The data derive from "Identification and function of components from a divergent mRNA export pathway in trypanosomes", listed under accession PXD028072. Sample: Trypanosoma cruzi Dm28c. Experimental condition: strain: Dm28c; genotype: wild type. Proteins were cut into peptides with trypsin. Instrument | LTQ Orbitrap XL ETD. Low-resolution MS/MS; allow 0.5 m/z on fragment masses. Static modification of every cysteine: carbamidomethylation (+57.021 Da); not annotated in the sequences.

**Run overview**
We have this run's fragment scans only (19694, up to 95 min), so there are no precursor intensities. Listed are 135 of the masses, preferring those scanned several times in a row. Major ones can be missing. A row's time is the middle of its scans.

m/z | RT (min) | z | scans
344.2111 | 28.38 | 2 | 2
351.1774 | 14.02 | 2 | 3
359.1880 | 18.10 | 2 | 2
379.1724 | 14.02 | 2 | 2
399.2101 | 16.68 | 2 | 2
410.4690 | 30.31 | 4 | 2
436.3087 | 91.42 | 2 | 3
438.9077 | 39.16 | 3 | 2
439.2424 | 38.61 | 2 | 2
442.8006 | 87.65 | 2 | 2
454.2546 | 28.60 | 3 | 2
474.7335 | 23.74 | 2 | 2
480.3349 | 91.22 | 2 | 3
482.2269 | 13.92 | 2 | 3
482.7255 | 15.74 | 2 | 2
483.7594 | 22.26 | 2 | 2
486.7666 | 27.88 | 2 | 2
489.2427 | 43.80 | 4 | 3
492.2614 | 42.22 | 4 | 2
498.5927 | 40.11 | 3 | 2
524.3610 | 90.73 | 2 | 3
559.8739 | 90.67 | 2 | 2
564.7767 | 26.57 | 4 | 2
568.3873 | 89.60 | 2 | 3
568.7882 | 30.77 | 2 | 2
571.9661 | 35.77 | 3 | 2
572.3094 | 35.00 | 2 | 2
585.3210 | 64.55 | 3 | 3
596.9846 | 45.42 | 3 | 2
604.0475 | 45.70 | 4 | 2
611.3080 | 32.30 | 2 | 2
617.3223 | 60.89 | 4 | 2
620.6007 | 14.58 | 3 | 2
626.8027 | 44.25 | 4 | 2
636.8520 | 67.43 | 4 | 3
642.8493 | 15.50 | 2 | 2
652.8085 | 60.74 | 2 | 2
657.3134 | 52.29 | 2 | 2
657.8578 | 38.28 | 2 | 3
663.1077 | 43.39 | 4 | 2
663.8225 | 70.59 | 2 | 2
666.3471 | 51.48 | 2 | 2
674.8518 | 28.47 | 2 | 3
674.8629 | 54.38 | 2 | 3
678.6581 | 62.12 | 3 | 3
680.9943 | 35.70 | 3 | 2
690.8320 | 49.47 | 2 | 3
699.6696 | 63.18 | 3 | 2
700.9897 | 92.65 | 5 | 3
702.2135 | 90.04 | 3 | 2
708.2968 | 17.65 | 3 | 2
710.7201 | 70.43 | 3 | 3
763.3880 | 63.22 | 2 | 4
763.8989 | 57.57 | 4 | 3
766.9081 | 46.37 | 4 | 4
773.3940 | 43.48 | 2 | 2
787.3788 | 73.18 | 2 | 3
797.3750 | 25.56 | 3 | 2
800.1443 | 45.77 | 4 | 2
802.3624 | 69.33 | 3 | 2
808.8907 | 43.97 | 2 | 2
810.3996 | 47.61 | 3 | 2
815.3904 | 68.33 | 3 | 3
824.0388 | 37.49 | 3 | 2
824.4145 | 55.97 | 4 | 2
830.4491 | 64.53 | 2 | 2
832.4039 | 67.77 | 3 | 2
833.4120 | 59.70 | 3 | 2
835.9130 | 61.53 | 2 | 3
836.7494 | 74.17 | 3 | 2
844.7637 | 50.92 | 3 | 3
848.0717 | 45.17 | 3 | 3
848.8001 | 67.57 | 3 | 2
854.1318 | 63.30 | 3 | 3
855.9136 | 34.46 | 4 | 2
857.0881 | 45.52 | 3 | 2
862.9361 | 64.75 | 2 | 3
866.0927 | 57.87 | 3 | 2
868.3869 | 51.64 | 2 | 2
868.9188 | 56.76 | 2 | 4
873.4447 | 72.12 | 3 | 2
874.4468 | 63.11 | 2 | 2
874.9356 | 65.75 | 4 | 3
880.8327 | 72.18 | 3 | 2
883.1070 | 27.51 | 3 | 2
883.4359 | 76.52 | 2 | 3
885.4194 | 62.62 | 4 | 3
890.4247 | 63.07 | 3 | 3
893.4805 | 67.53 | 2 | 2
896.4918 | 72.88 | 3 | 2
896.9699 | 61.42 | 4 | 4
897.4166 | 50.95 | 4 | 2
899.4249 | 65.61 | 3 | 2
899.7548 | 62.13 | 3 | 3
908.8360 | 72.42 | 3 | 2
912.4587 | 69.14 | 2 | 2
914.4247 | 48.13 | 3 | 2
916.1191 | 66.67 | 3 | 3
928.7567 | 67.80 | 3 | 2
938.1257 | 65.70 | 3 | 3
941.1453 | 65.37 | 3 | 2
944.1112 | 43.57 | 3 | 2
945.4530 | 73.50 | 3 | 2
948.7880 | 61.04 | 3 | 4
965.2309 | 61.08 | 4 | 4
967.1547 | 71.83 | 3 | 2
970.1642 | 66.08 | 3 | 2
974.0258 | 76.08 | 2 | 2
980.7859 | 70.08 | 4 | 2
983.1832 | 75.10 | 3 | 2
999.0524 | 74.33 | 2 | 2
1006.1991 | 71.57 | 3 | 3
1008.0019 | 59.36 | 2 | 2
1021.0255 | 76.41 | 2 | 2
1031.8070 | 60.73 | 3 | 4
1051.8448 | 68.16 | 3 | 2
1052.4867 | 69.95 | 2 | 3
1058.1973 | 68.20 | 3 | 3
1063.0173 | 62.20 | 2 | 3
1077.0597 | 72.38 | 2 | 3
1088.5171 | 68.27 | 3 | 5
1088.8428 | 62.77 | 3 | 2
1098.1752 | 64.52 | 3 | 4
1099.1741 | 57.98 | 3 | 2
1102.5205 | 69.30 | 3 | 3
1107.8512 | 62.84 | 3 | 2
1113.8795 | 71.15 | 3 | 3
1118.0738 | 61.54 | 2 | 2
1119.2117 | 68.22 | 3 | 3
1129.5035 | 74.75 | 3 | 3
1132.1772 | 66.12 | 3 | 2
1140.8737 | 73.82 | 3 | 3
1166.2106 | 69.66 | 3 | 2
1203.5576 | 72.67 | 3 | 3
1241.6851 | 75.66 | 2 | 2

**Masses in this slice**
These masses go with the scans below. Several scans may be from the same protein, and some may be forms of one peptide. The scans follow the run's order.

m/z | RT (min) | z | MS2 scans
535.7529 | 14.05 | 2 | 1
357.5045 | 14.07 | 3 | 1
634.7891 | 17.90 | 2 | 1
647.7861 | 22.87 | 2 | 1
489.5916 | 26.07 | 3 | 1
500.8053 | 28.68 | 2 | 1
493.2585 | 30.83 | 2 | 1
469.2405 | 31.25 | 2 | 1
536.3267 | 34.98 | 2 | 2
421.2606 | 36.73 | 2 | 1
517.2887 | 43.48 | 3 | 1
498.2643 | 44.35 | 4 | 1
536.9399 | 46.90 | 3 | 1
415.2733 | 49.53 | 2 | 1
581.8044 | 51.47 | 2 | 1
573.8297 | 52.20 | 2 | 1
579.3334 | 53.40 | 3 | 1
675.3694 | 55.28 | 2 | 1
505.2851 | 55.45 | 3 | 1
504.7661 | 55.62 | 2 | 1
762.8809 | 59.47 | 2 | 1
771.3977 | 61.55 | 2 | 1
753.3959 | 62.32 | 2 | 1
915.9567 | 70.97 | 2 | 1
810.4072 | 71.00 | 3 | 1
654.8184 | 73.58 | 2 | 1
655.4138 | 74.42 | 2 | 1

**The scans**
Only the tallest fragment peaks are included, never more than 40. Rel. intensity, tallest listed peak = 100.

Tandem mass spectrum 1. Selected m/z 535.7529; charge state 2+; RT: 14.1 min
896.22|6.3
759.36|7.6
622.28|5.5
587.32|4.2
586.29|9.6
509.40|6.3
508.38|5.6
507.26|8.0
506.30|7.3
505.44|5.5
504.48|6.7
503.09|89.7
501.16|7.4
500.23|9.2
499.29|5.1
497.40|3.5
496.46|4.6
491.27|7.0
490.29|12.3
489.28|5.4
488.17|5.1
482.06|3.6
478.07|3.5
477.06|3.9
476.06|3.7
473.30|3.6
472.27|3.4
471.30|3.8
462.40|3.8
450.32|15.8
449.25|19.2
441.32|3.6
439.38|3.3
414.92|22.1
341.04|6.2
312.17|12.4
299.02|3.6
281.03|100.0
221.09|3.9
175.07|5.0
Fragment assignments: {"175.07": "y1", "312.17": "y2", "449.25": "y3", "586.29": "y4", "414.92": "y7^2+", "507.26": "y9^2+", "622.28": "b7", "759.36": "b8", "587.32": "y4 isotope"}
Hits:
1. GNAGGQHHHR [0.99]

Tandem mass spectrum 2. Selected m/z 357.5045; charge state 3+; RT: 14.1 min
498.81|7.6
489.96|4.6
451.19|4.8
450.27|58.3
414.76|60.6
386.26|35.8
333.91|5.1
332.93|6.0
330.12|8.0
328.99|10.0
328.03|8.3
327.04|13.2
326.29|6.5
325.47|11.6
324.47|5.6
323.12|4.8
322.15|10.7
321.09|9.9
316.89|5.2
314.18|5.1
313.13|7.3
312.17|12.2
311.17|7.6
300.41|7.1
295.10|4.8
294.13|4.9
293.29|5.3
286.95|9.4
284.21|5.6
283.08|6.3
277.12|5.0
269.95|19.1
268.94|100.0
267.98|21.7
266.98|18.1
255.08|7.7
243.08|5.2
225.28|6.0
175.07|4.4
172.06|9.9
Same neutral mass as scan 1, in a different charge state and at about the same time. Recurring here: scan 1's y1, y2 and y7^2+.
Fragment assignments: {"175.07": "y1", "312.17": "y2", "386.26": "y6^2+", "414.76": "y7^2+", "450.27": "y8^2+", "172.06": "b2"}
Hits:
1. GNAGGQHHHR [0.99]

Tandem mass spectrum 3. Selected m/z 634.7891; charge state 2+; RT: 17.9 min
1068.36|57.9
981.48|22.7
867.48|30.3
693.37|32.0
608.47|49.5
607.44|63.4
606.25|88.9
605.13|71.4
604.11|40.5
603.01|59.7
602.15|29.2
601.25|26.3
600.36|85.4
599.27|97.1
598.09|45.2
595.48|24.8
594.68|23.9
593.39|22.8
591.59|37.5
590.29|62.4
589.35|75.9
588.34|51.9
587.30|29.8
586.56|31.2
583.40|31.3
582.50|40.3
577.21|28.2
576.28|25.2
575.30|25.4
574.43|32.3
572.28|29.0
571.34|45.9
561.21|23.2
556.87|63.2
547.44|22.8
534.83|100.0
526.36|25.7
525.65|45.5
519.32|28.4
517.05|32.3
Fragment assignments: {"519.32": "y5", "606.25": "y6", "693.37": "y7", "867.48": "y9", "981.48": "y11", "1068.36": "y12", "534.83": "y12^2+", "591.59": "y13^2+"}
Hits:
1. SLSGGSSSSSGNNK [0.99]

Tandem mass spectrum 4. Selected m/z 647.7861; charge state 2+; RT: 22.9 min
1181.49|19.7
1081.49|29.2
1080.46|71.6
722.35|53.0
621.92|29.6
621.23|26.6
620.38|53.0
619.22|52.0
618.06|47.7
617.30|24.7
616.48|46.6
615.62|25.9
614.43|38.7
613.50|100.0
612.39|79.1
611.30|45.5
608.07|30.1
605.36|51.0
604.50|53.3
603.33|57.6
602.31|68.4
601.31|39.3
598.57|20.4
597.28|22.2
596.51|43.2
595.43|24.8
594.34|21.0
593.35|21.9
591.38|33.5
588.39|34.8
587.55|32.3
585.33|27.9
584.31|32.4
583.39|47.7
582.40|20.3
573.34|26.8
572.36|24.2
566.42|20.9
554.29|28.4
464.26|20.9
Fragment assignments: {"464.26": "y4", "593.35": "y5", "722.35": "y6", "1080.46": "y9", "1181.49": "y10", "591.38": "y10^2+", "573.34": "b5", "582.40": "y10-H2O^2+", "1081.49": "y9 isotope"}
Hits:
1. ITDNEEETSEK [0.90]

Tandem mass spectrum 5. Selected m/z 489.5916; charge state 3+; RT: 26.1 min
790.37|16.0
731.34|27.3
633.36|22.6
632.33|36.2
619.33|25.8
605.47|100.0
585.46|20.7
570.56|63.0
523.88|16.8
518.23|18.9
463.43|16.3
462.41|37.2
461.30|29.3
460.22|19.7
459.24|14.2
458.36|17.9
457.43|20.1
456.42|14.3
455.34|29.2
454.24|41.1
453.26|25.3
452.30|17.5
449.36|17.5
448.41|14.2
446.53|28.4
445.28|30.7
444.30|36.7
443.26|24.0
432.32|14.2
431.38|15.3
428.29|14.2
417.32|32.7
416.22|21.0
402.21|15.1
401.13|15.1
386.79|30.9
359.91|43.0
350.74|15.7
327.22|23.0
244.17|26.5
Fragment assignments: {"518.23": "y4", "619.33": "y5", "359.91": "y6^2+", "523.88": "y9^2+", "605.47": "y10^2+", "731.34": "b6-H2O", "417.32": "y3 or y7^2+"}
Hits:
1. EKYNVDVTTNKR [0.99]

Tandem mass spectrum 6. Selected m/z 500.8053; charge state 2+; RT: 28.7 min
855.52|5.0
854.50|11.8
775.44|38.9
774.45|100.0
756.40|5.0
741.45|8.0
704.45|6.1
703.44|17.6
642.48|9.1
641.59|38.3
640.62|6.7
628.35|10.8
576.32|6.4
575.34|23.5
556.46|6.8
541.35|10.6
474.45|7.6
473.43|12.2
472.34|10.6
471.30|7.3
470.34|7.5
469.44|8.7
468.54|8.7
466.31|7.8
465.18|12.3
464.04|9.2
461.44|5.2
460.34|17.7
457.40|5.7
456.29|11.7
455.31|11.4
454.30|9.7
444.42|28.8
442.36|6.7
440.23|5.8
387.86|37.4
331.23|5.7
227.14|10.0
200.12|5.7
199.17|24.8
Fragment assignments: {"331.23": "y3", "460.34": "y4", "575.34": "y5", "703.44": "y6", "774.45": "y7", "387.86": "y7^2+", "444.42": "y8^2+", "227.14": "b2", "541.35": "b5", "741.45": "b7", "854.50": "b8", "442.36": "y4-H2O", "756.40": "y7-H2O", "199.17": "a2", "461.44": "y4 isotope", "576.32": "y5 isotope", "704.45": "y6 isotope", "775.44": "y7 isotope", "855.52": "b8 isotope"}
Hits:
1. LIAKDEALK [0.99]

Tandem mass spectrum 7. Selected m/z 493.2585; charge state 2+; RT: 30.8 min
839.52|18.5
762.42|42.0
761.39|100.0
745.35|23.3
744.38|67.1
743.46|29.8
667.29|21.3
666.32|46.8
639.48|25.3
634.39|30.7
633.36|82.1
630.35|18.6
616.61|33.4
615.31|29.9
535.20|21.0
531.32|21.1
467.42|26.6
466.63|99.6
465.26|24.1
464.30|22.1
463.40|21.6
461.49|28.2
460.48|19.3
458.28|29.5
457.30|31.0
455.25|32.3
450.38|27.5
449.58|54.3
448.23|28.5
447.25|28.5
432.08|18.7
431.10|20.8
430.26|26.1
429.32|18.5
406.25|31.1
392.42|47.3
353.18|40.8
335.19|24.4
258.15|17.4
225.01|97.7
Fragment assignments: {"633.36": "y5", "761.39": "y6", "449.58": "y7^2+", "225.01": "b2", "353.18": "b3", "839.52": "b7", "258.15": "y2-H2O", "615.31": "y5-H2O", "743.46": "y6-H2O", "335.19": "b3-H2O", "634.39": "y5 isotope", "762.42": "y6 isotope"}
Hits:
1. SHQFPLEK [0.99]

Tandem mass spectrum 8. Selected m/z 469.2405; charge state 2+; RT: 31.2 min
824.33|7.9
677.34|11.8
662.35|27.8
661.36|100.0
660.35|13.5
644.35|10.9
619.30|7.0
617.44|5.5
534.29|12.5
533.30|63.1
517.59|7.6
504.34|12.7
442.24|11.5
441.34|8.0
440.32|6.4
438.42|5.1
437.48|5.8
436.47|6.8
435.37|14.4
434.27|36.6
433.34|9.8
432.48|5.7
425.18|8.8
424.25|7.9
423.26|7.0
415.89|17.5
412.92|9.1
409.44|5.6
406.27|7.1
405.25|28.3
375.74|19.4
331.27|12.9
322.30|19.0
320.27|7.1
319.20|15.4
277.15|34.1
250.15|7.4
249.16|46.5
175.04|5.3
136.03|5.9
Fragment assignments: {"175.04": "y1", "319.20": "y3", "434.27": "y4", "533.30": "y5", "661.36": "y6", "331.27": "y6^2+", "824.33": "y7", "412.92": "y7^2+", "277.15": "b2", "405.25": "b3", "504.34": "b4", "619.30": "b5", "644.35": "y6-NH3", "322.30": "y6-H2O^2+", "249.16": "a2", "136.03": "immonium Y", "406.27": "b3 isotope", "435.37": "y4 isotope", "534.29": "y5 isotope", "662.35": "y6 isotope"}
Hits:
1. LYQVDGSR [0.99]

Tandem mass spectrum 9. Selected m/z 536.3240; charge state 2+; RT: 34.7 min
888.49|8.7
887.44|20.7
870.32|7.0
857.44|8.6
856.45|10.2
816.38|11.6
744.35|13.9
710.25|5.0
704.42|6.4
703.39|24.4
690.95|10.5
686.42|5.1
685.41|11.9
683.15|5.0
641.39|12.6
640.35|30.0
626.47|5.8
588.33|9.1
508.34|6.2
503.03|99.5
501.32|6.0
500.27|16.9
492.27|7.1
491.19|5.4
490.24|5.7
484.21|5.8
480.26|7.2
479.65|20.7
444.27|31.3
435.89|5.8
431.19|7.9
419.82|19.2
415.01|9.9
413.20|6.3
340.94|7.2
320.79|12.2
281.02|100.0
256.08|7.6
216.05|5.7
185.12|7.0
Fragment assignments: {"588.33": "y5", "703.39": "y6", "816.38": "y7", "887.44": "y8", "444.27": "y8^2+", "479.65": "y9^2+", "185.12": "b2", "256.08": "b3", "484.21": "b5", "500.27": "y4-NH3", "685.41": "y6-H2O", "501.32": "y4-NH3 isotope", "686.42": "y6-H2O isotope", "704.42": "y6 isotope", "888.49": "y8 isotope"}
Hits:
1. IAAIDAEIKK [0.99]

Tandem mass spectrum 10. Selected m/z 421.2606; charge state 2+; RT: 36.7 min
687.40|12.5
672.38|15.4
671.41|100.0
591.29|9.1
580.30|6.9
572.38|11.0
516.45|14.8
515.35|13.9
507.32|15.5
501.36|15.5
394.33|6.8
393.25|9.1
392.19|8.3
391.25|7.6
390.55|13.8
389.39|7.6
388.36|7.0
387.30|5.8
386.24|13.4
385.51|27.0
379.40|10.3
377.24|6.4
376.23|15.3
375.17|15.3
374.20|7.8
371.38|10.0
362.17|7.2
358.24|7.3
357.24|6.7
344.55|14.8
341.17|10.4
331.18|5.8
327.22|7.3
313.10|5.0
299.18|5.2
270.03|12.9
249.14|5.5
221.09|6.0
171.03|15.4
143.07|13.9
Fragment assignments: {"501.36": "y5", "572.38": "y6", "671.41": "y7", "171.03": "b2", "270.03": "b3", "341.17": "b4", "143.07": "a2", "386.24": "y4-H2O or y8^2+", "672.38": "y7 isotope"}
Hits:
1. AVVAPLSGK [0.70]
2. anything else [0.30]

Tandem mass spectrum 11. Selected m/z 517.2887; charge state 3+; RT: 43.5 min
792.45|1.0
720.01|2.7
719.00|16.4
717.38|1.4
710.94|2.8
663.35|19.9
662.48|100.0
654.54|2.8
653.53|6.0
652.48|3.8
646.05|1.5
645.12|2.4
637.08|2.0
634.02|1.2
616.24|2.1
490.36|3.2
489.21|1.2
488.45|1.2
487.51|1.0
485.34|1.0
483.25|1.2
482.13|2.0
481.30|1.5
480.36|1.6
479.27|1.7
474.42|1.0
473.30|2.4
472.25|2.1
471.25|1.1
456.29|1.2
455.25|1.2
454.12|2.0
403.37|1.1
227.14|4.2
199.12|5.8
Fragment assignments: {"616.24": "y5", "662.48": "y12^2+", "719.00": "y13^2+", "227.14": "b2", "199.12": "a2"}
Hits:
1. LLGNGHLQTPCIVK [0.99]

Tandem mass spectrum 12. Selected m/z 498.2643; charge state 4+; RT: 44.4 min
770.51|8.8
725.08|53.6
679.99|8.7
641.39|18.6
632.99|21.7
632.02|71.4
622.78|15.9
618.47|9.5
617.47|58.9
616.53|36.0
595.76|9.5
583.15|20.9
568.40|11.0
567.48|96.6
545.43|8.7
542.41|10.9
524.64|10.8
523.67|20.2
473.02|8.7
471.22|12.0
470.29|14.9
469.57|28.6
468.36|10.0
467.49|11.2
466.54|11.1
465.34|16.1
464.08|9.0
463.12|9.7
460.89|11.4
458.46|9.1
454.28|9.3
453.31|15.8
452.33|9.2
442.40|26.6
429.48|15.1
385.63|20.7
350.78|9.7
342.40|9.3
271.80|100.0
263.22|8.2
Fragment assignments: {"542.41": "y4", "271.80": "y4^2+", "770.51": "y6", "442.40": "y7^2+", "567.48": "y9^2+", "632.02": "y10^2+", "429.48": "b7^2+", "473.02": "b8^2+", "725.08": "b12^2+"}
Hits:
1. DKKNELESYILDNRPR [0.99]

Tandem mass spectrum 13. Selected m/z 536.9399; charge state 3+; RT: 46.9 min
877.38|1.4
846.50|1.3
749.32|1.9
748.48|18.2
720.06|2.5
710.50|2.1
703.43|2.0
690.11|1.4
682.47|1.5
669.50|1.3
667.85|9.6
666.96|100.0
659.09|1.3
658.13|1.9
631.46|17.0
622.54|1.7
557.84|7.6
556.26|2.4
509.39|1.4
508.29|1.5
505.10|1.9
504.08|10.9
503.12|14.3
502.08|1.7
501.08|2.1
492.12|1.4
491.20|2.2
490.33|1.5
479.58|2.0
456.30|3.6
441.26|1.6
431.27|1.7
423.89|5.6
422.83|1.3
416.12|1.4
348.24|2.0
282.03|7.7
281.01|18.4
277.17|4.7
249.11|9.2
Fragment assignments: {"456.30": "y4", "557.84": "y9^2+", "631.46": "y10^2+", "666.96": "y11^2+", "748.48": "y12^2+", "277.17": "b2", "348.24": "b3", "249.11": "a2"}
Hits:
1. IYAFYDNEHPLVK [0.99]

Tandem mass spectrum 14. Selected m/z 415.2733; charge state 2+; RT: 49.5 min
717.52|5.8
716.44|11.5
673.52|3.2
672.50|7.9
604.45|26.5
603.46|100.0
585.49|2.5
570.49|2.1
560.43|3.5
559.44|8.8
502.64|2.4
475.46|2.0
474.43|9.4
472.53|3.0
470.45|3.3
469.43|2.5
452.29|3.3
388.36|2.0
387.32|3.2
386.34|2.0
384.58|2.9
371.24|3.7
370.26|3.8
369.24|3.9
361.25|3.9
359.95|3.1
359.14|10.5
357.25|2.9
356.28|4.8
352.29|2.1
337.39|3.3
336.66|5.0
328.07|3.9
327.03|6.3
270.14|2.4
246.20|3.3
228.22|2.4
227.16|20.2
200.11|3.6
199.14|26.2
Fragment assignments: {"361.25": "y3", "474.43": "y4", "603.46": "y5", "716.44": "y6", "359.14": "y6^2+", "227.16": "b2", "356.28": "b3", "469.43": "b4", "570.49": "b5", "199.14": "a2", "475.46": "y4 isotope", "604.45": "y5 isotope", "717.52": "y6 isotope"}
Hits:
1. LLEITIK [0.99]

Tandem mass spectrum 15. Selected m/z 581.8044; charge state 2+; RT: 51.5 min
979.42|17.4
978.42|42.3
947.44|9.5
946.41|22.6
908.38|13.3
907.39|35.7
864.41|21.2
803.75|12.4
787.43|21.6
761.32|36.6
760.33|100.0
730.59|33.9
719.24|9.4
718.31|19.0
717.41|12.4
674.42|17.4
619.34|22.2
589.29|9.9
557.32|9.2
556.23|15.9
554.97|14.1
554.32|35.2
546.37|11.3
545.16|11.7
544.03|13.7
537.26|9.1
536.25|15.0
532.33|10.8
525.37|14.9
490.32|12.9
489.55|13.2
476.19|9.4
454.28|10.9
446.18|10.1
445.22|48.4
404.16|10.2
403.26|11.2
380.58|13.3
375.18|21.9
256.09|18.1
Fragment assignments: {"445.22": "y4", "760.33": "y6", "907.39": "y7", "454.28": "y7^2+", "978.42": "y8", "525.37": "y9^2+", "256.09": "b3", "403.26": "b4", "589.29": "b5", "718.31": "b6", "556.23": "y5-H2O", "375.18": "a4", "446.18": "y4 isotope", "719.24": "b6 isotope", "761.32": "y6 isotope", "908.38": "y7 isotope", "979.42": "y8 isotope"}
Hits:
1. IAAFWEGNVR [0.99]

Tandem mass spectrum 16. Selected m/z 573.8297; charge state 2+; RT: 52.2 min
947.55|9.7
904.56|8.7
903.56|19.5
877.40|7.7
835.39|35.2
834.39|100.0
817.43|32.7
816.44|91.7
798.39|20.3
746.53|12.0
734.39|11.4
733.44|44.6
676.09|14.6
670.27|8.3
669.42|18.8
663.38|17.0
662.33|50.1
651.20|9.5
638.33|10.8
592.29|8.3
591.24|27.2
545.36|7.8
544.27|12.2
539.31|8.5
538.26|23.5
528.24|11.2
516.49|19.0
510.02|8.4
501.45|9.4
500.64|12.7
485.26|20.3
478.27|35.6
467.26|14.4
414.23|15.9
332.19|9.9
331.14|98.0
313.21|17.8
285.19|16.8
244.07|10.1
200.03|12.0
Fragment assignments: {"244.07": "y2", "331.14": "y3", "478.27": "y4", "591.24": "y5", "662.33": "y6", "733.44": "y7", "834.39": "y8", "947.55": "y9", "510.02": "y10^2+", "200.03": "b3", "313.21": "b4", "414.23": "b5", "485.26": "b6", "669.42": "b8", "816.44": "b9", "903.56": "b10", "467.26": "b6-H2O", "538.26": "b7-H2O", "798.39": "b9-H2O", "285.19": "a4", "539.31": "b7-H2O isotope", "592.29": "y5 isotope", "663.38": "y6 isotope", "670.27": "b8 isotope", "734.39": "y7 isotope", "817.43": "b9 isotope", "835.39": "y8 isotope", "904.56": "b10 isotope"}
Hits:
1. GAAITAAIFSPK [0.99]

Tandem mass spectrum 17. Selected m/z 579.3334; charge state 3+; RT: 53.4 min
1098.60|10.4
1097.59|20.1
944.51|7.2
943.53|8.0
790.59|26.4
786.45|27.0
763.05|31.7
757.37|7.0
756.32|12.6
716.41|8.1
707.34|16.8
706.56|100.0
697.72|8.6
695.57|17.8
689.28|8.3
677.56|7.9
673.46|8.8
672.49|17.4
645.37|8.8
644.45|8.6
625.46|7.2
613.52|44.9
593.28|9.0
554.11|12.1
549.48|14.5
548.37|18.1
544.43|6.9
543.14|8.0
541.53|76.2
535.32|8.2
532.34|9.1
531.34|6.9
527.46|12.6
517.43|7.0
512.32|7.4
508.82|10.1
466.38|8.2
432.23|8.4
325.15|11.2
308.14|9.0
Fragment assignments: {"672.49": "y6", "786.45": "y7", "1097.59": "y10", "613.52": "y11^2+", "706.56": "y12^2+", "763.05": "y13^2+", "541.53": "y14^3+", "325.15": "b3", "308.14": "b3-NH3", "673.46": "y6 isotope", "1098.60": "y10 isotope"}
Hits:
1. NPLWKPTINLNNLAK [0.90]

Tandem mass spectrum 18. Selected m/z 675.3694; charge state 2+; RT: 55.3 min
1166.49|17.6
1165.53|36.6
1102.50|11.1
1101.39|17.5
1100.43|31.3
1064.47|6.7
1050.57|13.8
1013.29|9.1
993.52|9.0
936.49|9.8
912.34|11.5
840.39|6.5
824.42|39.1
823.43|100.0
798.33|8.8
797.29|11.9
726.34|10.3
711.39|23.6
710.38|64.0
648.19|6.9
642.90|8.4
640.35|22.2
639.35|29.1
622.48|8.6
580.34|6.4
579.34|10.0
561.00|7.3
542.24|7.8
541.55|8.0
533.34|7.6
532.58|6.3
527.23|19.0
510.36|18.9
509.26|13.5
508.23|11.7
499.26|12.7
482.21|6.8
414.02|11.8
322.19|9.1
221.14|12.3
Fragment assignments: {"510.36": "y4", "639.35": "y5", "710.38": "y6", "823.43": "y7", "936.49": "y8", "993.52": "y9", "1050.57": "y10", "1165.53": "y11", "527.23": "b6", "640.35": "b7", "711.39": "b8", "840.39": "b9", "509.26": "b6-H2O", "499.26": "a6", "824.42": "y7 isotope", "1166.49": "y11 isotope"}
Hits:
1. IADGGILAEYVTK [0.99]

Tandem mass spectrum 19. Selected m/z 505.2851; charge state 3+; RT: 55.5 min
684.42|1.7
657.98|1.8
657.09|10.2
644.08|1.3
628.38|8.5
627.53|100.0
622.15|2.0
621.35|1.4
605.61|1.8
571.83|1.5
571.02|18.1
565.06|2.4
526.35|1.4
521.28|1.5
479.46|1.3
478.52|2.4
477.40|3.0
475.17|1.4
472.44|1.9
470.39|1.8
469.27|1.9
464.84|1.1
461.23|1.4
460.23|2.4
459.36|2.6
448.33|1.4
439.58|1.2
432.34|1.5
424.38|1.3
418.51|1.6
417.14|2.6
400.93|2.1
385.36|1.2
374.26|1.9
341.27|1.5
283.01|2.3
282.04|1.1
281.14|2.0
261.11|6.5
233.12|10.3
Fragment assignments: {"571.02": "y10^2+", "627.53": "y11^2+", "261.11": "b2", "233.12": "a2"}
Hits:
1. FIIGEWEIGKPPK [0.99]

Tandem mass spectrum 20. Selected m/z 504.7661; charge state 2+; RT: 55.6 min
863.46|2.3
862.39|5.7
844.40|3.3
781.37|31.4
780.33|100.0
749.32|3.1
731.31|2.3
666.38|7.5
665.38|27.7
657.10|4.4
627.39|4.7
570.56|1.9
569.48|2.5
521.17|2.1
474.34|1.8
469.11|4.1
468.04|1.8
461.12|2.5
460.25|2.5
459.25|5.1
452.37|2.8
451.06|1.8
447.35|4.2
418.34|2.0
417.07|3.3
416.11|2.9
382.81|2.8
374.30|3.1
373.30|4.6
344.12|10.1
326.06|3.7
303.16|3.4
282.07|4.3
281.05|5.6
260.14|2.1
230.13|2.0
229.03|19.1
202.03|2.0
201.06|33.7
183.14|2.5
Fragment assignments: {"260.14": "y2", "373.30": "y3", "665.38": "y5", "780.33": "y6", "447.35": "y7^2+", "229.03": "b2", "344.12": "b3", "749.32": "b6", "862.39": "b7", "326.06": "b3-H2O", "731.31": "b6-H2O", "844.40": "b7-H2O", "201.06": "a2", "666.38": "y5 isotope", "781.37": "y6 isotope", "863.46": "b7 isotope"}
Hits:
1. DLDYELLK [0.99]

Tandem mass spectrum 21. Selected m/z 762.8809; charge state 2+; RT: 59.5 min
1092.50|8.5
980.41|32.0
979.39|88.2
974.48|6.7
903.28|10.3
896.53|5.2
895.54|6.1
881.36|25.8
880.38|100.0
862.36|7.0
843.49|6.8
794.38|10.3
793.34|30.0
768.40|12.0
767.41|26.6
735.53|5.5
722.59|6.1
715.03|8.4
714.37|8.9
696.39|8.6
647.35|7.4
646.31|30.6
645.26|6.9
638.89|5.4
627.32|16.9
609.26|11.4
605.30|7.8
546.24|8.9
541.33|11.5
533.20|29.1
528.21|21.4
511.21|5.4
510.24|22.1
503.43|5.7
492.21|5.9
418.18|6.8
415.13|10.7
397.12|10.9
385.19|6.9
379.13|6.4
Fragment assignments: {"418.18": "y3", "533.20": "y4", "646.31": "y5", "793.34": "y6", "397.12": "y6^2+", "880.38": "y7", "979.39": "y8", "1092.50": "y9", "546.24": "b5", "645.26": "b6", "862.36": "y7-H2O", "638.89": "y11-H2O^2+", "415.13": "b4-H2O", "528.21": "b5-H2O", "627.32": "b6-H2O", "714.37": "b7-H2O", "974.48": "b9-H2O", "647.35": "y5 isotope", "794.38": "y6 isotope", "881.36": "y7 isotope", "980.41": "y8 isotope"}
Hits:
1. ETTTIVSFLDNER [0.99]

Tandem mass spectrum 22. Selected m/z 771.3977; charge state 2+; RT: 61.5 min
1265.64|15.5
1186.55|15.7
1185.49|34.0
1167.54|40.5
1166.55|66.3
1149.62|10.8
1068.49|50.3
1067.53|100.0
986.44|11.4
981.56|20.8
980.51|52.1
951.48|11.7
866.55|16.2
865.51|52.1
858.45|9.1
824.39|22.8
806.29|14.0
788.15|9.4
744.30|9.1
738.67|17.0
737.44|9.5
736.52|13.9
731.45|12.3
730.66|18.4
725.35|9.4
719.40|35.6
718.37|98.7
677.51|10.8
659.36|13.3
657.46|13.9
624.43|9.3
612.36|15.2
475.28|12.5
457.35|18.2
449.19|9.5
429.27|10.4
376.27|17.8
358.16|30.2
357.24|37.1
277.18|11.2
Fragment assignments: {"357.24": "y3", "718.37": "y6", "865.51": "y7", "980.51": "y8", "1067.53": "y9", "1166.55": "y10", "1265.64": "y11", "277.18": "b2", "376.27": "b3", "475.28": "b4", "824.39": "b7", "1185.49": "b10", "1149.62": "y10-NH3", "624.43": "y11-H2O^2+", "457.35": "b4-H2O", "659.36": "b6-H2O", "806.29": "b7-H2O", "719.40": "y6 isotope", "866.55": "y7 isotope", "981.56": "y8 isotope", "1068.49": "y9 isotope", "1167.54": "y10 isotope", "1186.55": "b10 isotope"}
Hits:
1. EFVVSDFPTYPIK [0.99]

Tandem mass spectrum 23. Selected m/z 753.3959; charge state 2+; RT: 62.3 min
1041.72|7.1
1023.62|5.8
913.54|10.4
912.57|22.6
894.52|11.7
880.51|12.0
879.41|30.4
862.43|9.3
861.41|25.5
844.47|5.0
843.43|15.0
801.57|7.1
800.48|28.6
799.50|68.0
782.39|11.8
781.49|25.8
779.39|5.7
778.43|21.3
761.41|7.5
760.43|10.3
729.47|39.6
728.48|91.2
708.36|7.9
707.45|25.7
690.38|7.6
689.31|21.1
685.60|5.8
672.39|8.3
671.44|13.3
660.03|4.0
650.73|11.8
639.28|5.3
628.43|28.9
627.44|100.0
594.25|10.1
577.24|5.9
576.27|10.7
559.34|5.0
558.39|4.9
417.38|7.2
Fragment assignments: {"417.38": "y3", "627.44": "y5", "728.48": "y6", "799.50": "y7", "912.57": "y8", "1041.72": "y9", "594.25": "b5", "707.45": "b6", "778.43": "b7", "879.41": "b8", "781.49": "y7-H2O", "894.52": "y8-H2O", "1023.62": "y9-H2O", "576.27": "b5-H2O", "689.31": "b6-H2O", "760.43": "b7-H2O", "861.41": "b8-H2O", "628.43": "y5 isotope", "708.36": "b6 isotope", "729.47": "y6 isotope", "779.39": "b7 isotope", "782.39": "y7-H2O isotope", "800.48": "y7 isotope", "862.43": "b8-H2O isotope", "880.51": "b8 isotope", "913.54": "y8 isotope"}
Hits:
1. STFEELATPLLER [0.99]

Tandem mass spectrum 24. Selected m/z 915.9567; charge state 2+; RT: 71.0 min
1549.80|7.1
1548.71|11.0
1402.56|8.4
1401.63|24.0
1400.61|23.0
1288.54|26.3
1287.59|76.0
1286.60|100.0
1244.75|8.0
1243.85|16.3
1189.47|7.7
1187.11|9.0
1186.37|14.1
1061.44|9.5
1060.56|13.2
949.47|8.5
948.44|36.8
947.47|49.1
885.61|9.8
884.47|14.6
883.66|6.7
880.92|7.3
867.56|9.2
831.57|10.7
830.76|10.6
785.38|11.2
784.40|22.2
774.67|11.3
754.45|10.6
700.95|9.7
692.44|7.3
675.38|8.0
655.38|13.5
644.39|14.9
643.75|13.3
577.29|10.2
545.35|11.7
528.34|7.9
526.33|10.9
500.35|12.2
Fragment assignments: {"526.33": "y4", "655.38": "y5", "784.40": "y6", "947.47": "y7", "1060.56": "y8", "1189.47": "y9", "1286.60": "y10", "643.75": "y10^2+", "1400.61": "y11", "700.95": "y11^2+", "774.67": "y12^2+", "880.92": "y14^2+", "545.35": "b5", "884.47": "b8", "528.34": "b5-NH3", "754.45": "b7-NH3", "867.56": "b8-NH3", "785.38": "y6 isotope", "885.61": "b8 isotope", "948.44": "y7 isotope", "1061.44": "y8 isotope", "1287.59": "y10 isotope", "1401.63": "y11 isotope"}
Hits:
1. AVIFNPEIYEEFGFR [0.99]

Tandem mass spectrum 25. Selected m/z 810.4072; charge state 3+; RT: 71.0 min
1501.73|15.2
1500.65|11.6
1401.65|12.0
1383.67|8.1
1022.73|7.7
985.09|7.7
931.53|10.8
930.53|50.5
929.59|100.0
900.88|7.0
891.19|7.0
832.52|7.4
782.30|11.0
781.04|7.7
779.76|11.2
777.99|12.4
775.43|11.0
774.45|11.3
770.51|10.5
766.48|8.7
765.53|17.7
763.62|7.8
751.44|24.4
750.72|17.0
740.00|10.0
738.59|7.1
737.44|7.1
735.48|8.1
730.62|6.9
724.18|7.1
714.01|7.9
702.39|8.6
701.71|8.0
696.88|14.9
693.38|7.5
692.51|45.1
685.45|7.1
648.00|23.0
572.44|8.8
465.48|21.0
Fragment assignments: {"572.44": "y5", "685.45": "y6", "832.52": "y7", "929.59": "y8", "465.48": "y8^2+", "1401.65": "b13", "701.71": "b13^2+", "1500.65": "b14", "750.72": "b14^2+", "1383.67": "b13-H2O", "692.51": "b13-H2O^2+", "930.53": "y8 isotope"}
Hits:
1. LGYYLENAMSTSAVPFLPDVNK [0.60]
2. anything else [0.40]

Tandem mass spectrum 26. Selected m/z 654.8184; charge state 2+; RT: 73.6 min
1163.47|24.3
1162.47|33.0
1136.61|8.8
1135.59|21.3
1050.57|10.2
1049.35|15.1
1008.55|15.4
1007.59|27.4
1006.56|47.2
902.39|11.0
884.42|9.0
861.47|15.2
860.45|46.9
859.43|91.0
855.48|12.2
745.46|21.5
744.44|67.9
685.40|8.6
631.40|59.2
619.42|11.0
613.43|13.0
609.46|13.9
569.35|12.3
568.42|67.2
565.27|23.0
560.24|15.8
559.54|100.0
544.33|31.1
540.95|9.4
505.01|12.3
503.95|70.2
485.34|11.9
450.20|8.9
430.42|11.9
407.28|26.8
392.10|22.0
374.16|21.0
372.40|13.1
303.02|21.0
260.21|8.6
Fragment assignments: {"260.21": "y2", "407.28": "y3", "544.33": "y4", "631.40": "y5", "744.44": "y6", "859.43": "y7", "430.42": "y7^2+", "1006.56": "y8", "503.95": "y8^2+", "1135.59": "y9", "568.42": "y9^2+", "303.02": "b2", "450.20": "b3", "565.27": "b4", "902.39": "b7", "1049.35": "b8", "1162.47": "b9", "613.43": "y5-H2O", "884.42": "b7-H2O", "745.46": "y6 isotope", "860.45": "y7 isotope", "1007.59": "y8 isotope", "1136.61": "y9 isotope", "1163.47": "b9 isotope"}
Hits:
1. [+42.0106]-MEFDLSHFLK [0.99]

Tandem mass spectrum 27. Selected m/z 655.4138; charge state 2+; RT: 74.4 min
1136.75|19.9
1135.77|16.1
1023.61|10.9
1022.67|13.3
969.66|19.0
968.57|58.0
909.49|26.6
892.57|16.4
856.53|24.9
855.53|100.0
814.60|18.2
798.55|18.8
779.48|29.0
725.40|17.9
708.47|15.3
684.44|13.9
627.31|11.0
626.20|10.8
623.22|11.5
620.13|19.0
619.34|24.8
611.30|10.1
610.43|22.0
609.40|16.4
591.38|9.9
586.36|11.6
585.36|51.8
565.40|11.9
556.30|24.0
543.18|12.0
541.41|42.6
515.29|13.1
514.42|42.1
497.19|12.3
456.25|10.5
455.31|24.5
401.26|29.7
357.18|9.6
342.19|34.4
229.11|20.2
Fragment assignments: {"401.26": "y3", "514.42": "y4", "585.36": "y5", "684.44": "y6", "798.55": "y7", "855.53": "y8", "968.57": "y9", "541.41": "y10^2+", "229.11": "b2", "342.19": "b3", "455.31": "b4", "626.20": "b6", "725.40": "b7", "909.49": "b9", "1022.67": "b10", "1135.77": "b11", "609.40": "b6-NH3", "708.47": "b7-NH3", "779.48": "b8-NH3", "892.57": "b9-NH3", "515.29": "y4 isotope", "586.36": "y5 isotope", "856.53": "y8 isotope", "969.66": "y9 isotope", "1023.61": "b10 isotope"}
Hits:
1. DLILGNVAILIR [0.99]

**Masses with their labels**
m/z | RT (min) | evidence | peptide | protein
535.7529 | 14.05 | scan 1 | GNAGGQHHHR | Large ribosomal subunit protein uL15 (Q4E4Q8)
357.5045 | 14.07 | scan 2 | GNAGGQHHHR | Large ribosomal subunit protein uL15 (Q4E4Q8)
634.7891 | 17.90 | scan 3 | SLSGGSSSSSGNNK | Signal recognition particle subunit SRP68 (V5BV06)
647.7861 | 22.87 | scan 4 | ITDNEEETSEK | Heat shock protein (V5DFF3)
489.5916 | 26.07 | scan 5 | EKYNVDVTTNKR | Heat shock protein (V5DFF3)
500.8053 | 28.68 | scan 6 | LIAKDEALK | Large ribosomal subunit protein uL15 (Q4E4Q8)
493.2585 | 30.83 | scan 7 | SHQFPLEK | CAAX prenyl protease (V5DQF4)
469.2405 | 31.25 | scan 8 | LYQVDGSR | CAAX prenyl protease (V5DQF4)
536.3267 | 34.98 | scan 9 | IAAIDAEIKK | CAAX prenyl protease (V5DQF4)
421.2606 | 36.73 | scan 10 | AVVAPLSGK (uncertain) | -
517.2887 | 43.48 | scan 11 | LLGNGHLQTPCIVK | Large ribosomal subunit protein uL15 (Q4E4Q8)
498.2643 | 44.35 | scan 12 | DKKNELESYILDNRPR | Heat shock protein (V5DFF3)
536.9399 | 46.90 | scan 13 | IYAFYDNEHPLVK | Heat shock protein (V5DFF3)
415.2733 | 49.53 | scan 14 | LLEITIK | Heat shock protein (V5DFF3)
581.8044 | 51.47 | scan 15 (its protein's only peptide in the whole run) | IAAFWEGNVR | Retrotransposon hot spot (RHS) protein (V5AIW7) (rests on one peptide)
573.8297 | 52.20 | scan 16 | GAAITAAIFSPK | Heat shock protein (V5DFF3)
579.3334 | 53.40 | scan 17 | NPLWKPTINLNNLAK | Large ribosomal subunit protein uL15 (Q4E4Q8)
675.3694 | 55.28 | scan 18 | IADGGILAEYVTK | Heat shock protein (V5DFF3)
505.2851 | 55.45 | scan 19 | FIIGEWEIGKPPK | Heat shock protein (V5DFF3)
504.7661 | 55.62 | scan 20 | DLDYELLK | Heat shock protein (V5DFF3)
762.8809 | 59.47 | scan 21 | ETTTIVSFLDNER | Heat shock protein (V5DFF3)
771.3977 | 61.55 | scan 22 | EFVVSDFPTYPIK | Heat shock protein (V5DFF3)
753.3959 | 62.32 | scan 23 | STFEELATPLLER | Heat shock protein (V5DFF3)
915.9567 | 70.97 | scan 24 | AVIFNPEIYEEFGFR | CAAX prenyl protease (V5DQF4)
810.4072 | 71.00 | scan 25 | LGYYLENAMSTSAVPFLPDVNK (uncertain) | Heat shock protein (V5DFF3), if the peptide is right
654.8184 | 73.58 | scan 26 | [+42.0106]-MEFDLSHFLK | Signal recognition particle subunit SRP68 (V5BV06)
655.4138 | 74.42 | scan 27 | DLILGNVAILIR | CAAX prenyl protease (V5DQF4)

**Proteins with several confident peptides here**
- Scans 1, 2, 6, 11 and 17: 4 peptides of Large ribosomal subunit protein uL15 (Tc00.1047053508461.500, Q4E4Q8). These scans cover residues 33-42, 66-89 and 109-122 of its 145 residues.
- Scans 3 and 26: 2 peptides of Signal recognition particle subunit SRP68 (TCDM_02774, V5BV06). These scans cover residues 1-10 and 346-359 of its 580 residues.
- Scans 4, 5, 12, 13, 14, 16, 18, 19, 20, 21, 22 and 23: 12 peptides of Heat shock protein (TCDM_05266, V5DFF3). These scans cover residues 34-46, 242-249, 257-268, 310-322, 381-392, 397-409, 445-451, 458-470, 478-490, 546-556 and 612-640 of its 832 residues. Scan 25 may belong here too.
- Scans 7, 8, 9, 24 and 27: 5 peptides of CAAX prenyl protease (TCDM_01645, V5DQF4). These scans cover residues 74-85, 231-246, 317-331 and 417-426 of its 428 residues.